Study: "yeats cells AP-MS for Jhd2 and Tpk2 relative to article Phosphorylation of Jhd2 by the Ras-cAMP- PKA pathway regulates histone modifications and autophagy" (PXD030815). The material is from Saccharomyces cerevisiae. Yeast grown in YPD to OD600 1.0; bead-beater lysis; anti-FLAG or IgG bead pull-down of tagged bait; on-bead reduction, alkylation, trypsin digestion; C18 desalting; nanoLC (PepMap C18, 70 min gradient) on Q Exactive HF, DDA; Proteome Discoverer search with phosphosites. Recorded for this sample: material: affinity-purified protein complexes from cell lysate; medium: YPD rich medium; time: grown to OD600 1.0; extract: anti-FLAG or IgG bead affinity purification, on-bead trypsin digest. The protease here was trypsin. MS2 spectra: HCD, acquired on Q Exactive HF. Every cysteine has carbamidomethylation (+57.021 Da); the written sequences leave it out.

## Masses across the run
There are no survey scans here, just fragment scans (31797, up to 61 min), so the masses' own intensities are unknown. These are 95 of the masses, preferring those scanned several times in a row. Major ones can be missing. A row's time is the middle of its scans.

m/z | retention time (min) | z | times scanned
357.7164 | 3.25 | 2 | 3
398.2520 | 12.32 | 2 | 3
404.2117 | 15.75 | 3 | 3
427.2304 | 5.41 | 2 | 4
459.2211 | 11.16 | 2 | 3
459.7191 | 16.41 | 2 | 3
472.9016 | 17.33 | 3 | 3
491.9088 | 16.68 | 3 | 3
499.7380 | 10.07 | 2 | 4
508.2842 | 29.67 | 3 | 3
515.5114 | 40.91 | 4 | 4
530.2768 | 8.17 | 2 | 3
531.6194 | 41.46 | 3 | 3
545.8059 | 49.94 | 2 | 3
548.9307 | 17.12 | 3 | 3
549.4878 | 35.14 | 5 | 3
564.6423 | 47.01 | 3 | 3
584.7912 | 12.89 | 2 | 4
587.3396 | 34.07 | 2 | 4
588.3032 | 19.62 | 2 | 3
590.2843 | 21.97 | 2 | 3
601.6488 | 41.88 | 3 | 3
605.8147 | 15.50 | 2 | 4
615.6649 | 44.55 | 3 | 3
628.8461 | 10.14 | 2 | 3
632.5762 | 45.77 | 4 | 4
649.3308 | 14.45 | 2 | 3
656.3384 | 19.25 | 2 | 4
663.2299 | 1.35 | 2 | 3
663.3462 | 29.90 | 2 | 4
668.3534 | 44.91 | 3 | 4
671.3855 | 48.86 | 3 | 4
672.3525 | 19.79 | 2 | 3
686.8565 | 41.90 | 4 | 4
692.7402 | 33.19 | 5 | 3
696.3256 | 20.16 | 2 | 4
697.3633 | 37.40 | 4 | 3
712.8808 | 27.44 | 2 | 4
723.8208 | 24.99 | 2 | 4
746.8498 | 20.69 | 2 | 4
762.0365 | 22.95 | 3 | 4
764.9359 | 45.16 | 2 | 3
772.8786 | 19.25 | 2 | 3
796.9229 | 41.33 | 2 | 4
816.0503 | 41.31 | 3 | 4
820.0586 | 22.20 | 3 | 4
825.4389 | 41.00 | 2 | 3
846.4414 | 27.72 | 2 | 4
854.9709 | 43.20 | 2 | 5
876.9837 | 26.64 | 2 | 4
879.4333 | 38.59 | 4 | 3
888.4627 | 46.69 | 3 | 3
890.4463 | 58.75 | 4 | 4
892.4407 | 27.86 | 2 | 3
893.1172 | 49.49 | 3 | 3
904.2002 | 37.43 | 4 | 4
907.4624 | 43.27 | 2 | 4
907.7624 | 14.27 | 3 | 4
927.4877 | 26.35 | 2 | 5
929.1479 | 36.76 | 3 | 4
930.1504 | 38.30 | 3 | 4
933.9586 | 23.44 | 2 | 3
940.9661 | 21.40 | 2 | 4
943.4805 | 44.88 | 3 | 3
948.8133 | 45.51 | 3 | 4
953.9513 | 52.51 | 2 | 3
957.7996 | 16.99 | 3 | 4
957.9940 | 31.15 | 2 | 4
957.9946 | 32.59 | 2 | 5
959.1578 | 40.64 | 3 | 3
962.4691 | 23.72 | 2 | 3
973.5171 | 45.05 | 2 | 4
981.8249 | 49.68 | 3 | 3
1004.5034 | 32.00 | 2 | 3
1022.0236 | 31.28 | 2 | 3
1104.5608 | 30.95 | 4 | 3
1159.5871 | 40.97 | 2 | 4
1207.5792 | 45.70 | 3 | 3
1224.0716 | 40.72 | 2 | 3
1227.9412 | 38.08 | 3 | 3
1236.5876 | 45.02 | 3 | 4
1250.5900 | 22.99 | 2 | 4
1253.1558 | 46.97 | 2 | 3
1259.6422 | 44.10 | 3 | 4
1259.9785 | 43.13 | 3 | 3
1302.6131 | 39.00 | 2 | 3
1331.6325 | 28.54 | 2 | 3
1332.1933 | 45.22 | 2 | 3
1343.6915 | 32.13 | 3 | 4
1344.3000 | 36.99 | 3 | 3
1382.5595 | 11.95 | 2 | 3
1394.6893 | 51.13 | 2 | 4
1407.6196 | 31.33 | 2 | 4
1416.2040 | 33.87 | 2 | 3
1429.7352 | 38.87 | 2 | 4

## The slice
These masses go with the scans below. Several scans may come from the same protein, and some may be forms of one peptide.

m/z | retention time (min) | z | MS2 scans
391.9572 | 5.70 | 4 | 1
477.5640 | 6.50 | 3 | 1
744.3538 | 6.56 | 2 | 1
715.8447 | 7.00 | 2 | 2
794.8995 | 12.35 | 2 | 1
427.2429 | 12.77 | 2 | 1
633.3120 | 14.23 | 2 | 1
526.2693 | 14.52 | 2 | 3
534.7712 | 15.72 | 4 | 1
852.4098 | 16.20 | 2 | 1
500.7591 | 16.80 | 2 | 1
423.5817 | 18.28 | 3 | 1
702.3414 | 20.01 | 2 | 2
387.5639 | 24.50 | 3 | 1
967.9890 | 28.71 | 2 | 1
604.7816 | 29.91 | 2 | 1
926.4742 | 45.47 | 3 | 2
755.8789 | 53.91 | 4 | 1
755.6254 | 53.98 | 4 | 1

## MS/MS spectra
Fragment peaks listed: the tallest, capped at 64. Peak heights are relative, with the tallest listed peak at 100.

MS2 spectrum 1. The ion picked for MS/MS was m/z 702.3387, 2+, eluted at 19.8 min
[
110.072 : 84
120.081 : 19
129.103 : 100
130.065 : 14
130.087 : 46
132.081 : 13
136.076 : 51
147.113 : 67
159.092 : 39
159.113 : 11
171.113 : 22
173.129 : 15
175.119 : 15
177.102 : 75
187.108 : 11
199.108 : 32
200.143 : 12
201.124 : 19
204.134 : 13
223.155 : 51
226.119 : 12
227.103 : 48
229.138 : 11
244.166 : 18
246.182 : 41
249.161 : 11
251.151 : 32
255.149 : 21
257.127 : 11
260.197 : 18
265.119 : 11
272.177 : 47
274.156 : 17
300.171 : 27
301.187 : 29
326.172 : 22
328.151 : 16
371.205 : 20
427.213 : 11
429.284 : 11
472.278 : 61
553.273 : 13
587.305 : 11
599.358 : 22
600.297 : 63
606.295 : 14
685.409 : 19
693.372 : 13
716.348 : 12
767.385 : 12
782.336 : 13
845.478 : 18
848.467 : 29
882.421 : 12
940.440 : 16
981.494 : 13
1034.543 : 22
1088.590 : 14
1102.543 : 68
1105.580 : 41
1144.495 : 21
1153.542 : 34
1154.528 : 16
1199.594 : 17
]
What each peak is:
110.072  immonium H
120.081  immonium F
129.103  y1-H2O
130.087  y1-NH3
147.113  y1
223.155  a2
251.151  b2
260.197  y2
882.421  y8
981.494  y9
1144.495  b11
1153.542  y11
Assignment: HIGDVDGSFTDIK
Posterior probability: 0.90
Lower-ranked matches: n/a
From: Pre-mRNA-splicing factor RSE1 (RSE1, Q04693)

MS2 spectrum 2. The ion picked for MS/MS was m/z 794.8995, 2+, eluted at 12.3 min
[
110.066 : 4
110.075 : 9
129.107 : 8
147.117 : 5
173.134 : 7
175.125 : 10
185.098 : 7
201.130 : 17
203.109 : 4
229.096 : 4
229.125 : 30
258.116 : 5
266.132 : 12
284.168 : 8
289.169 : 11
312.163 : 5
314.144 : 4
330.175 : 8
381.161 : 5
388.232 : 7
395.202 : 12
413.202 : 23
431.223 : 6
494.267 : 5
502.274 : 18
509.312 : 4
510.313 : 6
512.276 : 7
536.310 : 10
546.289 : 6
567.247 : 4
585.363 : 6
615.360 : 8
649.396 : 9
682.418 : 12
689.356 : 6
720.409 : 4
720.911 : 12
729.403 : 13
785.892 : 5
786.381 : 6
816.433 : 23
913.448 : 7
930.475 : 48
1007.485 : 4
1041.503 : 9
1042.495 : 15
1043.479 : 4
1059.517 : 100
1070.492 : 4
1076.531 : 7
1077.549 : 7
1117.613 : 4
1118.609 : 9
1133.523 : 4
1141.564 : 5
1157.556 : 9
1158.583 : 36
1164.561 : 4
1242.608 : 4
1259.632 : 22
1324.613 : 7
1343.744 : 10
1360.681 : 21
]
What each peak is:
388.232  y3
413.202  b4-H2O
502.274  y4
512.276  b5-H2O
615.360  y5
729.403  y6
785.892  precursor-H2O++
786.381  precursor-NH3++
816.433  y7
913.448  y8-NH3
930.475  y8
1041.503  y9-H2O
1042.495  y9-NH3
1059.517  y9
1070.492  b10-NH3
1141.564  y10-NH3
1158.583  y10
1242.608  y11-NH3
1259.632  y11
1360.681  y12
Assignment: VETTVENSNLNVNR
Posterior probability: 0.99
Lower-ranked matches: n/a
From: EH domain-containing and endocytosis protein 1 (EDE1, P34216)

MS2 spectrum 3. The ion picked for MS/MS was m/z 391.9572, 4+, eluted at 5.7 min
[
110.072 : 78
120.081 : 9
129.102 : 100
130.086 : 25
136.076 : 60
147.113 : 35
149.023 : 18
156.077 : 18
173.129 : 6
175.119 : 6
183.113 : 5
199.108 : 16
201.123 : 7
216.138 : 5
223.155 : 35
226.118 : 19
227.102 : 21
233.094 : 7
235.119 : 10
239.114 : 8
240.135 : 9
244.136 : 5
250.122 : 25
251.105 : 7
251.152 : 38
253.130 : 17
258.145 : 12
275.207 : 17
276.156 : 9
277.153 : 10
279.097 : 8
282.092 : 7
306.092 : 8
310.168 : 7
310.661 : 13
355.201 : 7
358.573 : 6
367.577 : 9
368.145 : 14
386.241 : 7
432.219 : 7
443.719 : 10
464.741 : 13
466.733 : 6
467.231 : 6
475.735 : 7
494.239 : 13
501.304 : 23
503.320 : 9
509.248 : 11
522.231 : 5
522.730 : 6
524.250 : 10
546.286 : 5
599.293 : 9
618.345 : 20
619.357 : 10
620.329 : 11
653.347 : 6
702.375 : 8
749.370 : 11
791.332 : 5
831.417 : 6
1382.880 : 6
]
What each peak is:
110.072  immonium H
129.102  y1-H2O
130.086  y1-NH3
147.113  y1
223.155  a2
240.135  ISG-H2O internal
251.152  b2
258.145  ISG internal
275.207  y2
310.168  y8+++
310.661  b6-NH3++
386.241  y3-H2O
432.219  b8++
464.741  y8++
466.733  b9-H2O++
467.231  b9-NH3++
475.735  b9++
501.304  y4
509.248  b5
524.250  b10-NH3++
702.375  y6
831.417  y7
Assignment: HISGNKPESNPEKK
Posterior probability: 0.99
Lower-ranked matches: n/a
From: Inactive metallocarboxypeptidase ECM14 (ECM14, P38836)

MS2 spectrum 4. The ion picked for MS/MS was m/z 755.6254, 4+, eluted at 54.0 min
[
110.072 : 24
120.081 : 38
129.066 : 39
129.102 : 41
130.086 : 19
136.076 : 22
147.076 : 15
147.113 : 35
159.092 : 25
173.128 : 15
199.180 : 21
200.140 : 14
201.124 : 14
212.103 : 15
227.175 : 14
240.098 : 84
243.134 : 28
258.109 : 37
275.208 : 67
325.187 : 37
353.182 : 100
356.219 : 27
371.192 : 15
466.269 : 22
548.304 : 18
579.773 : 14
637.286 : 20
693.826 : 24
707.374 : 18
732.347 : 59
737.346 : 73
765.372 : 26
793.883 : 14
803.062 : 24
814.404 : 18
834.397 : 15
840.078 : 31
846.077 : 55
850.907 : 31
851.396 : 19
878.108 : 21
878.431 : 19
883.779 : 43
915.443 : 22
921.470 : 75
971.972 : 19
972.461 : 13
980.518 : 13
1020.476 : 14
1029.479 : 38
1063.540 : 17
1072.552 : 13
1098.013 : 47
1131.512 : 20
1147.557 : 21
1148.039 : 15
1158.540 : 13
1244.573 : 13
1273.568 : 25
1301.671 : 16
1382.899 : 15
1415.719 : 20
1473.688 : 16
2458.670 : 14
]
What each peak is:
110.072  immonium H
129.102  y1-H2O
130.086  y1-NH3
147.113  y1
173.128  LS-CO internal
199.180  LL-CO internal
201.124  LS internal
227.175  LL internal
240.098  b2-H2O
243.134  LE internal
258.109  b2
275.208  y2
353.182  b3-H2O
356.219  LLE internal
371.192  b3
466.269  b4-H2O
548.304  y5
579.773  y10++
637.286  y11++
693.826  y12++
732.347  y19+++
737.346  y13++
765.372  y20+++
793.883  y14++
803.062  y21+++
814.404  y7
846.077  y22+++
850.907  y15++
883.779  y23+++
921.470  y24+++
971.972  y17++
1020.476  y18-H2O++
1029.479  y18++
1098.013  y19++
1147.557  y20++
1158.540  y10
1273.568  y11
1301.671  b11-H2O
1415.719  b12-H2O
1473.688  y13
Assignment: EQLLEIVHDLENLSLDQSEHESADKK
Posterior probability: 0.99
Lower-ranked matches: n/a
From: NAD-dependent protein deacetylase HST2 (HST2, P53686)

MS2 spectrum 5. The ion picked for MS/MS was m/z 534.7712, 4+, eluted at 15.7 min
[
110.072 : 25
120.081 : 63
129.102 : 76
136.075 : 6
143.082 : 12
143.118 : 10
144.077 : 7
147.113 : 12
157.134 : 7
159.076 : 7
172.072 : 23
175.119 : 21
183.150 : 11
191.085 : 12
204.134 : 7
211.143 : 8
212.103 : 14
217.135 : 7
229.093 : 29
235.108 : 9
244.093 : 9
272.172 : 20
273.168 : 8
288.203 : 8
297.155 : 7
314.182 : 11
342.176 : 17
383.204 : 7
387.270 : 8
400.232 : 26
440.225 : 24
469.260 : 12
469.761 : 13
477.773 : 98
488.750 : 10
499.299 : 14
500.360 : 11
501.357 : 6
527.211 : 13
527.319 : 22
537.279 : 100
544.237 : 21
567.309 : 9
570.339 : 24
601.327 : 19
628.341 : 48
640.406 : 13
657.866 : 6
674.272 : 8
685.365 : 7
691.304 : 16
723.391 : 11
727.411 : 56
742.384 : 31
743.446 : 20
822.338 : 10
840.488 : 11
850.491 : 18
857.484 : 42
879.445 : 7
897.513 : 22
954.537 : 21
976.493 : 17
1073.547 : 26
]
What each peak is:
110.072  immonium H
120.081  immonium F
175.119  y1
383.204  y3-NH3
400.232  y3
440.225  y8++
488.750  y9++
527.211  b5-NH3
537.279  y10++
544.237  b5
570.339  y5
601.327  y11++
657.866  y12++
674.272  b6-NH3
685.365  y6
691.304  b6
723.391  y13++
742.384  y7
822.338  b7
879.445  y8
976.493  y9
1073.547  y10
Assignment: KDGNEFMLKPPHGDGLPQR
Posterior probability: 0.99
Lower-ranked matches: n/a
From: Aconitate hydratase, mitochondrial (ACO1, P19414)

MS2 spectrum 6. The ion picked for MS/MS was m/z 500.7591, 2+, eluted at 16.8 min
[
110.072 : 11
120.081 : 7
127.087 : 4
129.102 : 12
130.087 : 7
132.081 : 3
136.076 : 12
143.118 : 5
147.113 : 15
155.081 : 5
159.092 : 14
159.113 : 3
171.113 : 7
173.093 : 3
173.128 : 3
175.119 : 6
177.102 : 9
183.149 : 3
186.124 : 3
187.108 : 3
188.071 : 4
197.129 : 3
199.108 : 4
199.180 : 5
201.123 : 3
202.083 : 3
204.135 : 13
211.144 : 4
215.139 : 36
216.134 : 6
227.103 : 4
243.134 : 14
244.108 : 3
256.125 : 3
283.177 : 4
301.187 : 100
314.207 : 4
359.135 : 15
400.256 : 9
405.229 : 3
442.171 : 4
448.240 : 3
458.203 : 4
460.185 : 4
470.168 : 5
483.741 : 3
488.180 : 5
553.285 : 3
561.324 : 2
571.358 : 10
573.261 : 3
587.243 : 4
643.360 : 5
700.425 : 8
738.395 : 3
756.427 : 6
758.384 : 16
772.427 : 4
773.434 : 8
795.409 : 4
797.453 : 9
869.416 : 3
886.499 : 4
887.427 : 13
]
What each peak is:
127.087  PG-CO internal
129.102  y1-H2O
130.087  y1-NH3
147.113  y1
155.081  PG internal
159.092  immonium W
186.124  y2-H2O
187.108  y2-NH3
197.129  VP internal
204.135  y2
215.139  a2
243.134  b2
244.108  GW internal
283.177  y3-H2O
301.187  y3
359.135  DGW internal
400.256  y4
458.203  DGWV internal
488.180  EDGW internal
643.360  y6
758.384  y7
869.416  y8-H2O
887.427  y8
Assignment: IEDGWVPGK
Posterior probability: 0.99
Lower-ranked matches: n/a
From: Ketol-acid reductoisomerase, mitochondrial (ILV5, P06168)

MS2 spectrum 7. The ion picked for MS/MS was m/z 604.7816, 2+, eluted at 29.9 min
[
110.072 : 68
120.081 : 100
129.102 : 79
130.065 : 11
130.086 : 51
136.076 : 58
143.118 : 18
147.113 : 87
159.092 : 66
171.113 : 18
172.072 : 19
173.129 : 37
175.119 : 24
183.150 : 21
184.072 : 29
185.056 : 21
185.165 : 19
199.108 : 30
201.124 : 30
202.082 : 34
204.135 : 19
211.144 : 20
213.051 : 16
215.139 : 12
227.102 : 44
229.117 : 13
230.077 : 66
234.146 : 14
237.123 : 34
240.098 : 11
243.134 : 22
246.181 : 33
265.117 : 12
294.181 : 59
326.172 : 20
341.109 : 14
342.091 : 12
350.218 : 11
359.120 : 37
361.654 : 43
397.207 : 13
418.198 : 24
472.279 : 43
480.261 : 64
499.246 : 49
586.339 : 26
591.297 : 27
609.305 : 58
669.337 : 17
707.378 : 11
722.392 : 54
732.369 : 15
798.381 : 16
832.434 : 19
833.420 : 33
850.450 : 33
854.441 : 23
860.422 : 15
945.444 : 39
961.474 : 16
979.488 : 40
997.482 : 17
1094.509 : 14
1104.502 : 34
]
What each peak is:
120.081  immonium F
129.102  y1-H2O
130.086  y1-NH3
147.113  y1
159.092  immonium W
202.082  a2
213.051  b2-NH3
215.139  IE-CO internal
230.077  b2
243.134  IE internal
294.181  y2
341.109  b3-H2O
342.091  b3-NH3
359.120  b3
480.261  y3
591.297  y4-H2O
609.305  y4
722.392  y5
832.434  y6-H2O
833.420  y6-NH3
850.450  y6
961.474  y7-H2O
979.488  y7
1094.509  y8
Assignment: NDEQIEWFK
Posterior probability: 0.99
Lower-ranked matches: n/a
From: Aconitate hydratase, mitochondrial (ACO1, P19414)

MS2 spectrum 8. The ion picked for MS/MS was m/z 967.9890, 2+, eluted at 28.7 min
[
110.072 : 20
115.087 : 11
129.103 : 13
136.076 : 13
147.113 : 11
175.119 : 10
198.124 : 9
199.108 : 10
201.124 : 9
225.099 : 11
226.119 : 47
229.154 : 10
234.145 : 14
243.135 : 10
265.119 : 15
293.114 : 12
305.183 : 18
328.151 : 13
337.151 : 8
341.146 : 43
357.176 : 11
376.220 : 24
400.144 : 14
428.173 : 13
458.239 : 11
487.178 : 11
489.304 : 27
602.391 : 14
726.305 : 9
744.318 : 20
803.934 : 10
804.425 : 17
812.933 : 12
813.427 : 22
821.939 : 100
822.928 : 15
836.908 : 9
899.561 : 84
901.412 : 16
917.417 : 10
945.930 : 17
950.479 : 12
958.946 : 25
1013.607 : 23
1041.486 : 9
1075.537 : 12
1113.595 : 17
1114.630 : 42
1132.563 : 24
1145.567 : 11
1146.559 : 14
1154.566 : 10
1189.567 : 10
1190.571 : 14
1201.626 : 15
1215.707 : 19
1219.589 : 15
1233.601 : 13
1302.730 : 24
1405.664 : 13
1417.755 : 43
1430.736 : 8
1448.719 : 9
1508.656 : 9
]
What each peak is:
129.103  y1-H2O
136.076  immonium Y
147.113  y1
198.124  PQ-CO internal
201.124  SL internal
226.119  PQ internal
234.145  y2
265.119  a2
293.114  b2
305.183  y3
341.146  PQD internal
376.220  y4
489.304  y5
602.391  y6
812.933  y16-H2O++
813.427  y16-NH3++
821.939  y16++
899.561  y9
1013.607  y10
1215.707  y12
1302.730  y13
1417.755  y14
Assignment: YEPQDSTTNPSLILAASK
Posterior probability: 0.99
Lower-ranked matches: n/a
From: Transaldolase NQM1 (NQM1, P53228)

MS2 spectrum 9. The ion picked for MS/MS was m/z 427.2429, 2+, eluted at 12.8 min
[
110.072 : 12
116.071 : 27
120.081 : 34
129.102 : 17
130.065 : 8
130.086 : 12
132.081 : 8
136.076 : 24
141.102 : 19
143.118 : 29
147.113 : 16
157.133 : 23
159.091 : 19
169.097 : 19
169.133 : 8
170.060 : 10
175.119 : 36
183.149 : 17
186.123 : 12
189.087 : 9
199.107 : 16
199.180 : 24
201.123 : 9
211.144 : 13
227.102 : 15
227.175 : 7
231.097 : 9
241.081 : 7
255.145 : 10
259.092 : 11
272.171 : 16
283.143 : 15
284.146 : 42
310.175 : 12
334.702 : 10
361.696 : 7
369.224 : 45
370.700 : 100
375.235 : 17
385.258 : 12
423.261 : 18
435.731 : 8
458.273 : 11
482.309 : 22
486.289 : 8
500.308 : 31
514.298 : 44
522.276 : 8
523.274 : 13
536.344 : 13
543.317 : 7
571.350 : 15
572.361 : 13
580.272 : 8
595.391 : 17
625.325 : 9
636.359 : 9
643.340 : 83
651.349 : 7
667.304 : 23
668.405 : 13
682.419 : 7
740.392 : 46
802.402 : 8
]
What each peak is:
175.119  y1
183.149  a2
211.144  b2
255.145  y2-NH3
272.171  y2
361.696  y6-H2O++
370.700  y6++
385.258  y3
514.298  y4
625.325  y5-H2O
643.340  y5
740.392  y6
Assignment: LPEEIPR
Posterior probability: 0.99
Lower-ranked matches: n/a
From: NAD-dependent protein deacetylase HST2 (HST2, P53686)

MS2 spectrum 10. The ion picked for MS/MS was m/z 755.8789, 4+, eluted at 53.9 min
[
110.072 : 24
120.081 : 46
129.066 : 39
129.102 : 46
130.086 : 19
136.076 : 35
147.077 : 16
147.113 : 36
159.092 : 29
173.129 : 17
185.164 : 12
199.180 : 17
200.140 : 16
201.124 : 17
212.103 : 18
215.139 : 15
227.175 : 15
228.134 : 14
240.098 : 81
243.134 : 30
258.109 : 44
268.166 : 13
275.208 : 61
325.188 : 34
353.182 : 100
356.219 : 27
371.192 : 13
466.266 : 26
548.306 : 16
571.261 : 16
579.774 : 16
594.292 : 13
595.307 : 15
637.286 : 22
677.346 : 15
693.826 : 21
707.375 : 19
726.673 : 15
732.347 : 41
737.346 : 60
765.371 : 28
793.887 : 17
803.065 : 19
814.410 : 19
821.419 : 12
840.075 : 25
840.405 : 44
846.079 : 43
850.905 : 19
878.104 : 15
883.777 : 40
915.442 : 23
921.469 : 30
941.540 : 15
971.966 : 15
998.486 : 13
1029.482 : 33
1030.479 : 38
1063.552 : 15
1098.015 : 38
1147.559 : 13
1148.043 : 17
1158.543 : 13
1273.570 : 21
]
What each peak is:
110.072  immonium H
129.102  y1-H2O
130.086  y1-NH3
147.113  y1
173.129  LS-CO internal
199.180  LL-CO internal
200.140  NL-CO internal
201.124  LS internal
215.139  LE-CO internal
227.175  LL internal
228.134  NL internal
240.098  b2-H2O
243.134  LE internal
258.109  b2
275.208  y2
353.182  b3-H2O
356.219  LLE internal
371.192  b3
466.266  b4-H2O
548.306  y5
571.261  y10-NH3++
579.774  y10++
595.307  b5-H2O
637.286  y11++
677.346  y6
693.826  y12++
732.347  y19+++
737.346  y13++
765.371  y20+++
793.887  y14++
803.065  y21+++
814.410  y7
846.079  y22+++
850.905  y15++
883.777  y23+++
915.442  y16++
921.469  y24+++
971.966  y17++
1029.482  y18++
1030.479  y9
1098.015  y19++
1147.559  y20++
1158.543  y10
1273.570  y11
Assignment: EQLLEIVHDLENLSLDQSEHESADKK with an M+1 precursor
Posterior probability: 0.99
Lower-ranked matches: n/a
From: NAD-dependent protein deacetylase HST2 (HST2, P53686)

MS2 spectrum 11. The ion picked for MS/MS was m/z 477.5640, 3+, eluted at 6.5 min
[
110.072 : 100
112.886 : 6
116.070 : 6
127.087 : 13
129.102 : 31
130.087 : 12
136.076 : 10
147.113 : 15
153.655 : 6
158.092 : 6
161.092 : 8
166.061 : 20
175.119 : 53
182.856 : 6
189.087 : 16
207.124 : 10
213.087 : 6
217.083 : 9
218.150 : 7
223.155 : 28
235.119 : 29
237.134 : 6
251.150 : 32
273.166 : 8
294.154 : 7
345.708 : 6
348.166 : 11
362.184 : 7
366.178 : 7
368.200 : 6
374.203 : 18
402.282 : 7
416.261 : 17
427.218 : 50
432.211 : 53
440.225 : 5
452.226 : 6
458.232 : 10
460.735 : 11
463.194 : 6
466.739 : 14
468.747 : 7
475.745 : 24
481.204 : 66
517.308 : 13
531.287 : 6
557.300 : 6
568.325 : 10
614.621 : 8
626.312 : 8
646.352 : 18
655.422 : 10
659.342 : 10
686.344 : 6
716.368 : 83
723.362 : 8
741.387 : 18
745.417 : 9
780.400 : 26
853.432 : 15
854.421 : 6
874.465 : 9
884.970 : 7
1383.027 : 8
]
What each peak is:
110.072  immonium H
158.092  y1-NH3
175.119  y1
207.124  PH-CO internal
213.087  DP internal
223.155  a2
235.119  PH internal
251.150  b2
348.166  b3-H2O
366.178  b3
416.261  y3
427.218  y7++
463.194  b4-H2O
466.739  y8-H2O++
475.745  y8++
481.204  b4
531.287  y4
659.342  y5
716.368  y6
853.432  y7
Assignment: HLDDPHGQDIQR
Posterior probability: 0.99
Lower-ranked matches: n/a
From: Aconitate hydratase, mitochondrial (ACO1, P19414)

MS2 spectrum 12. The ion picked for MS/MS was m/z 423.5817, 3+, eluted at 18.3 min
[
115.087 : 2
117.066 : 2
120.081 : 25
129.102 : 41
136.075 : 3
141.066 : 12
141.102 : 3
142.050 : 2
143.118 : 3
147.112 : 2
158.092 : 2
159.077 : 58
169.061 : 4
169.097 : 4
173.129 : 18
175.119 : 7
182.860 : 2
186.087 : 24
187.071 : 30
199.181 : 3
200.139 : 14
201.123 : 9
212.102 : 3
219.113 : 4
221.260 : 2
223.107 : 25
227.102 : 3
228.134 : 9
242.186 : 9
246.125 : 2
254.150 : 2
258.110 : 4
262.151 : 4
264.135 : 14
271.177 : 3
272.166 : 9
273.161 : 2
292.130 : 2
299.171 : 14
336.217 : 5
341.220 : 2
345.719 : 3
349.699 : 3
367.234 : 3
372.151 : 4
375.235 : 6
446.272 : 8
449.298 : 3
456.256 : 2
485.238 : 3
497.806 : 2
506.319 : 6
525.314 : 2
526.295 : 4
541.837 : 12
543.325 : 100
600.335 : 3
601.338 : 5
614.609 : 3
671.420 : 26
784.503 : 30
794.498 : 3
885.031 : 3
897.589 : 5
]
What each peak is:
158.092  y1-NH3
159.077  a2
169.061  b2-H2O
175.119  y1
187.071  b2
271.177  y2-NH3
299.171  GQI internal
336.217  y6++
372.151  b4
449.298  y8++
485.238  b5
541.837  y10++
671.420  y6
784.503  y7
897.589  y8
Assignment: DAGQIIGLNVLR
Posterior probability: 0.90
Lower-ranked matches: n/a
From: Heat shock protein SSC3, mitochondrial (ECM10, P39987)

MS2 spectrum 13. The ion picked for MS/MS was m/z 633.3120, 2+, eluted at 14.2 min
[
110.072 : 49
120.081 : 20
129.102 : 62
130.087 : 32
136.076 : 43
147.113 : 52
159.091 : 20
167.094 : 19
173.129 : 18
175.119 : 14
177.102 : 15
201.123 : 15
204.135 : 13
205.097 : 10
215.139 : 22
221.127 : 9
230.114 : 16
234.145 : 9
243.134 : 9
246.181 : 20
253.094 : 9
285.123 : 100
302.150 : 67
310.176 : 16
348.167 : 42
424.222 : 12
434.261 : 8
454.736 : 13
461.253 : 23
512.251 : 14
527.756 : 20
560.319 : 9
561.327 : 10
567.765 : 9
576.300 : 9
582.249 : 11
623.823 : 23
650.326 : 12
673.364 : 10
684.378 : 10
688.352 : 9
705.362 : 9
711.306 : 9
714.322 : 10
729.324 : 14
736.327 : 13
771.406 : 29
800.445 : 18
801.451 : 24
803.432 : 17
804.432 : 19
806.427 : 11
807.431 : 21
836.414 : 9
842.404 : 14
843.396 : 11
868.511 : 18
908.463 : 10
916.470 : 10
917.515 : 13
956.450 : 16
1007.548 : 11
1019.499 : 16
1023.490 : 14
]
What each peak is:
110.072  immonium H
120.081  immonium F
129.102  y1-H2O
130.087  y1-NH3
136.076  immonium Y
147.113  y1
215.139  a2
243.134  b2
310.176  y2
424.222  y3
454.736  y7++
512.251  y8++
567.765  y9-H2O++
582.249  b5
684.378  y5
711.306  b6-H2O
729.324  b6
771.406  y6
842.404  b7
908.463  y7
956.450  b8
1023.490  y8
Assignment: LEDHSFINYK
Posterior probability: 0.99
Lower-ranked matches: n/a
From: Aconitate hydratase, mitochondrial (ACO1, P19414)

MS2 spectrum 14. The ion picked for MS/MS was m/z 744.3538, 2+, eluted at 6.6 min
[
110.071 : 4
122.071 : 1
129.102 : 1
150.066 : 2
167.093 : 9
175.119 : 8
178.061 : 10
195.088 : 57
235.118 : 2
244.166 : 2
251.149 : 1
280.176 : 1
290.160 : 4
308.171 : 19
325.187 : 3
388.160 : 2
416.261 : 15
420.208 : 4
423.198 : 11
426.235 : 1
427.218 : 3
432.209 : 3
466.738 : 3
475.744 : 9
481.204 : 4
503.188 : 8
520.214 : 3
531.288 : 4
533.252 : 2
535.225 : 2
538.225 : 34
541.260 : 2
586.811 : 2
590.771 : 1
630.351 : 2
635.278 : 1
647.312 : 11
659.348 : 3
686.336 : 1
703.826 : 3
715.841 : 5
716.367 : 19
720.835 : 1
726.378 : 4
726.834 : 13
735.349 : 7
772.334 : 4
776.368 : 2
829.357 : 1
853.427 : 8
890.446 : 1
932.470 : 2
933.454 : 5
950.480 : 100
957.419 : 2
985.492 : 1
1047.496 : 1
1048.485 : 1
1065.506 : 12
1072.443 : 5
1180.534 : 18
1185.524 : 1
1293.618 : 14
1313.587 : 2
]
Against scan 11, this peptide measures about 57.02 Da heavier. The peaks in common include that scan's y1, y3, y4, y5, y6, y7, y7++ and y8++. Moved by the same mass: that scan's b2 to 308.171 (b3 here), b3 to 423.198 (b4 here), b4 to 538.225 (b5 here).
What each peak is:
110.071  immonium H
167.093  a2
175.119  y1
195.088  b2
235.118  PH internal
251.149  HL internal
280.176  a3
290.160  b3-H2O
308.171  b3
416.261  y3
423.198  b4
427.218  y7++
466.738  y8-H2O++
475.744  y8++
481.204  HLDD internal
520.214  b5-H2O
531.288  y4
533.252  y9++
535.225  PHGQD internal
538.225  b5
590.771  y10++
635.278  b6
647.312  y11++
659.348  y5
715.841  y12++
716.367  y6
735.349  precursor-H2O++
772.334  b7
829.357  b8
853.427  y7
932.470  y8-H2O
933.454  y8-NH3
950.480  y8
957.419  b9
1047.496  y9-H2O
1048.485  y9-NH3
1065.506  y9
1072.443  b10
1180.534  y10
1185.524  b11
1293.618  y11
1313.587  b12
Assignment: GHLDDPHGQDIQR
Posterior probability: 0.99
Lower-ranked matches: n/a
From: Aconitate hydratase, mitochondrial (ACO1, P19414)

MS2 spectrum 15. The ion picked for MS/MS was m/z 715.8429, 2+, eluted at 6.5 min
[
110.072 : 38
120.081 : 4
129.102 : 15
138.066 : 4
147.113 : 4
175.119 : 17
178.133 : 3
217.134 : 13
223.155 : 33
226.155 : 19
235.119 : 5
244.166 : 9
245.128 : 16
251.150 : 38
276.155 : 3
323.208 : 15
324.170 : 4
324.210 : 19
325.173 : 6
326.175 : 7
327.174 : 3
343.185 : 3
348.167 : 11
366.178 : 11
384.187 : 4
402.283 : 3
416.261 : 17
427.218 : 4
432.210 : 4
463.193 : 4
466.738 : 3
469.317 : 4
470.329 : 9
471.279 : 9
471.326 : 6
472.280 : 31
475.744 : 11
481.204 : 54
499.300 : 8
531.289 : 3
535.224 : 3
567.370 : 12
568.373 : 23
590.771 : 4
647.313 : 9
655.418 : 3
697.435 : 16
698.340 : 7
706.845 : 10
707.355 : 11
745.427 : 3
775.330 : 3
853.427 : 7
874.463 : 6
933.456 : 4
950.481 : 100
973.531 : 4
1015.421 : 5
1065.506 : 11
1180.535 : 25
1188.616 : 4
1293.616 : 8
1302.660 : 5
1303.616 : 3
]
The same neutral mass as scan 11, in a different charge state and at about the same time. Recurring here: that scan's b3, b4, y1, y3, y4, y7, y7++ and y8++.
What each peak is:
110.072  immonium H
175.119  y1
223.155  a2
235.119  PH internal
251.150  b2
348.167  b3-H2O
366.178  b3
416.261  y3
427.218  y7++
463.193  b4-H2O
466.738  y8-H2O++
475.744  y8++
481.204  b4
531.289  y4
535.224  PHGQD internal
590.771  y10++
647.313  y11++
853.427  y7
933.456  y8-NH3
950.481  y8
1015.421  b9
1065.506  y9
1180.535  y10
1293.616  y11
Assignment: HLDDPHGQDIQR
Posterior probability: 0.99
Lower-ranked matches: n/a
From: Aconitate hydratase, mitochondrial (ACO1, P19414)

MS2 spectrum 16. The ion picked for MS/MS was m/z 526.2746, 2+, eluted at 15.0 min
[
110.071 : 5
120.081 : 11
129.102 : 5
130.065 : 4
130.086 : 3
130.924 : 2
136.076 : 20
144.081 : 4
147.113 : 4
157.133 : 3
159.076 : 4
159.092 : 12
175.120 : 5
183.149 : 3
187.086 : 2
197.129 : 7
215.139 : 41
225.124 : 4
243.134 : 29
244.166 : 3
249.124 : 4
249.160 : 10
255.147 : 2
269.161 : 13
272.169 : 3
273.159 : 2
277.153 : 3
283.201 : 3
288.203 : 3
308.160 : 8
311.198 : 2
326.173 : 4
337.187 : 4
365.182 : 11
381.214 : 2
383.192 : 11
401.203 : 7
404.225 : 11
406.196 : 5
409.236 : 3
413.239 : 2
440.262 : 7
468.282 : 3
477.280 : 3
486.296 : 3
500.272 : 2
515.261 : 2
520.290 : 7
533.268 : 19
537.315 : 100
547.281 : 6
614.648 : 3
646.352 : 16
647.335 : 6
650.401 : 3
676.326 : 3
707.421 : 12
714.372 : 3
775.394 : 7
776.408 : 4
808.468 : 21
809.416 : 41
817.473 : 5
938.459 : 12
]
What each peak is:
136.076  immonium Y
175.120  y1
215.139  a2
225.124  b2-H2O
243.134  b2
404.225  y4
406.196  b3
515.261  y5-H2O
533.268  y5
646.352  y6
809.416  y7
938.459  y8
Assignment: IEYLEATGR
Posterior probability: 0.99
Lower-ranked matches: n/a
From: Aconitate hydratase, mitochondrial (ACO1, P19414)

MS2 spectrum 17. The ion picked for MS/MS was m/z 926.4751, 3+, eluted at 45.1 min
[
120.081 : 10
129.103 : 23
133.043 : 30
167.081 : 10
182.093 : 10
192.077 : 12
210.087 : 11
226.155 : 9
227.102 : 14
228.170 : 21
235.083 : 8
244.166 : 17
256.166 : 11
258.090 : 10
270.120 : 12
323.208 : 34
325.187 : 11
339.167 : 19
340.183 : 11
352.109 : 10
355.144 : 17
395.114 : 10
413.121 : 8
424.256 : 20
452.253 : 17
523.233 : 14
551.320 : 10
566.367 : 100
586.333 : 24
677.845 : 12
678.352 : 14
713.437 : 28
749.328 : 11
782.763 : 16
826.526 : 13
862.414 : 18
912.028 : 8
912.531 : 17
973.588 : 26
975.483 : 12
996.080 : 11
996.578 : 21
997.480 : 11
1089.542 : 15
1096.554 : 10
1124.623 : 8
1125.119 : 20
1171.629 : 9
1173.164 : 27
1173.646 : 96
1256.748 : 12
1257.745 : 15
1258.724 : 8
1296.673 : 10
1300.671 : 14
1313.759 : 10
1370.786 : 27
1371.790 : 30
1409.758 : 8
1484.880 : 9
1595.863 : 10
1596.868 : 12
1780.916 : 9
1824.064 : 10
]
What each peak is: nothing assigned
Assignment: no reliable match

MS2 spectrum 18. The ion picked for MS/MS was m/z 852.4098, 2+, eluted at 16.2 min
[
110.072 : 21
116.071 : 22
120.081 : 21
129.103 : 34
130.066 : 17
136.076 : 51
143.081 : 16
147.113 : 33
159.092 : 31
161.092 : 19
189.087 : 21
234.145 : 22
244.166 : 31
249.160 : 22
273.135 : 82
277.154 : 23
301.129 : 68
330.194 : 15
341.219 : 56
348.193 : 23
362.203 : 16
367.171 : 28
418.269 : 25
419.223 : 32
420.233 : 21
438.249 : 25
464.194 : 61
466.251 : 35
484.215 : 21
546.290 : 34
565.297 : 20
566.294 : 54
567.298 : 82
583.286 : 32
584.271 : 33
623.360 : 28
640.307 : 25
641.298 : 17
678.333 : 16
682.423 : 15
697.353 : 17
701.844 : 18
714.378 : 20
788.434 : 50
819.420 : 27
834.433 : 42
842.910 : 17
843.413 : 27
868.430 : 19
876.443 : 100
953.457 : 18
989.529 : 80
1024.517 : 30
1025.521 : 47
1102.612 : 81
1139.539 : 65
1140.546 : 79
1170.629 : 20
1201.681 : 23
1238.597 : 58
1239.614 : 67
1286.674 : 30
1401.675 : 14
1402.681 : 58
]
What each peak is:
110.072  immonium H
120.081  immonium F
129.103  y1-H2O
147.113  y1
234.145  y2
367.171  b4
418.269  y4
843.413  precursor-H2O++
953.457  y9
1139.539  y11
1140.546  y11 isotope
1238.597  y12
Assignment: AGTHVVADSGDFEAISK
Posterior probability: 0.90
Lower-ranked matches: n/a
From: Transaldolase NQM1 (NQM1, P53228)

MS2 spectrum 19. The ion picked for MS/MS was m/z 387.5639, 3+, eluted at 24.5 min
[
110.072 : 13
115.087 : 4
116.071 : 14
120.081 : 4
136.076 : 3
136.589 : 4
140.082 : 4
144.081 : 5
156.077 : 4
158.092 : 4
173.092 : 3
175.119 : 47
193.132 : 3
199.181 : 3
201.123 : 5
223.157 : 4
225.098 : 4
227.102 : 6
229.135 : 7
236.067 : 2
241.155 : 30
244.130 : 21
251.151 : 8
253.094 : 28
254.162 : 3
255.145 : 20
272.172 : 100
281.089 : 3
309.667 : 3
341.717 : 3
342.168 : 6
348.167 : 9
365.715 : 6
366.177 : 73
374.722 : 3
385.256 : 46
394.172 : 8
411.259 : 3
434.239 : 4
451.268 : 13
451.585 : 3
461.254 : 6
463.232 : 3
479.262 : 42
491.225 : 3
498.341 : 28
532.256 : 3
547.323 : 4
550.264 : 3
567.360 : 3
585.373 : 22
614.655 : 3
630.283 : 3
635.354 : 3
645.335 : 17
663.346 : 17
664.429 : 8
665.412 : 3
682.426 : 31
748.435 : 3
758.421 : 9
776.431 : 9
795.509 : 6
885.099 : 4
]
What each peak is:
110.072  immonium H
136.589  y2++
158.092  y1-NH3
175.119  y1
193.132  y3++
201.123  a2
223.157  HL-CO internal
225.098  DH-CO internal
251.151  HL internal
253.094  DH internal
254.162  y2-H2O
255.145  y2-NH3
272.172  y2
341.717  y6++
348.167  b3-H2O
366.177  b3
385.256  y3
411.259  LPSL internal
451.268  a4
461.254  b4-H2O
463.232  DHLP internal
479.262  b4
498.341  y4
567.360  y5-H2O
585.373  y5
635.354  a6
645.335  b6-H2O
663.346  b6
682.426  y6
748.435  a7
758.421  b7-H2O
776.431  b7
795.509  y7
Assignment: IDHLPSLLPR
Posterior probability: 0.99
Lower-ranked matches: n/a
From: Saccharopine dehydrogenase [NAD(+), L-lysine-forming] (LYS1, P38998)

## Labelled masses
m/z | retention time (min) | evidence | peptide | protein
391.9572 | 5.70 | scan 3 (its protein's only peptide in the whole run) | HISGNKPESNPEKK | ECM14 (rests on one peptide)
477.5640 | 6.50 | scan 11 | HLDDPHGQDIQR | ACO1
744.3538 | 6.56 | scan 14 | GHLDDPHGQDIQR | ACO1
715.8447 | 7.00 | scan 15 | HLDDPHGQDIQR | ACO1
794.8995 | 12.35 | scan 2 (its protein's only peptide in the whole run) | VETTVENSNLNVNR | EDE1 (rests on one peptide)
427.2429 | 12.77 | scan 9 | LPEEIPR | HST2
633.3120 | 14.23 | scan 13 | LEDHSFINYK | ACO1
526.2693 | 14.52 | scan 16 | IEYLEATGR | ACO1
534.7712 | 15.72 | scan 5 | KDGNEFMLKPPHGDGLPQR | ACO1
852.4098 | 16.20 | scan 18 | AGTHVVADSGDFEAISK | NQM1
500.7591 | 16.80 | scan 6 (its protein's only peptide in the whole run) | IEDGWVPGK | ILV5 (rests on one peptide)
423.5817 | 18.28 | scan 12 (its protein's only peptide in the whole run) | DAGQIIGLNVLR | ECM10 (rests on one peptide)
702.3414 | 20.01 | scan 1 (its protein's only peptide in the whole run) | HIGDVDGSFTDIK | RSE1 (rests on one peptide)
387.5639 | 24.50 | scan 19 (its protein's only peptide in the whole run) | IDHLPSLLPR | LYS1 (rests on one peptide)
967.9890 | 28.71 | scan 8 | YEPQDSTTNPSLILAASK | NQM1
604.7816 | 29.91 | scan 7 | NDEQIEWFK | ACO1
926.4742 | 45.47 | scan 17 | unassigned | -
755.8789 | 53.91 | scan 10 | EQLLEIVHDLENLSLDQSEHESADKK with an M+1 precursor | HST2
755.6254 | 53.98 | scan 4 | EQLLEIVHDLENLSLDQSEHESADKK | HST2

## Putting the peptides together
- Scans 4, 9 and 10: 2 peptides of NAD-dependent protein deacetylase HST2 (HST2, P53686). These scans cover residues 234-240 and 303-328 of its 357 residues.
- Scans 5, 7, 11, 13, 14, 15 and 16: 6 peptides of Aconitate hydratase, mitochondrial (ACO1, P19414). These scans cover residues 33-42, 68-80, 300-308, 514-532 and 756-764 of its 778 residues.
- Scans 8 and 18: 2 peptides of Transaldolase NQM1 (NQM1, P53228). These scans cover residues 22-56 of its 333 residues.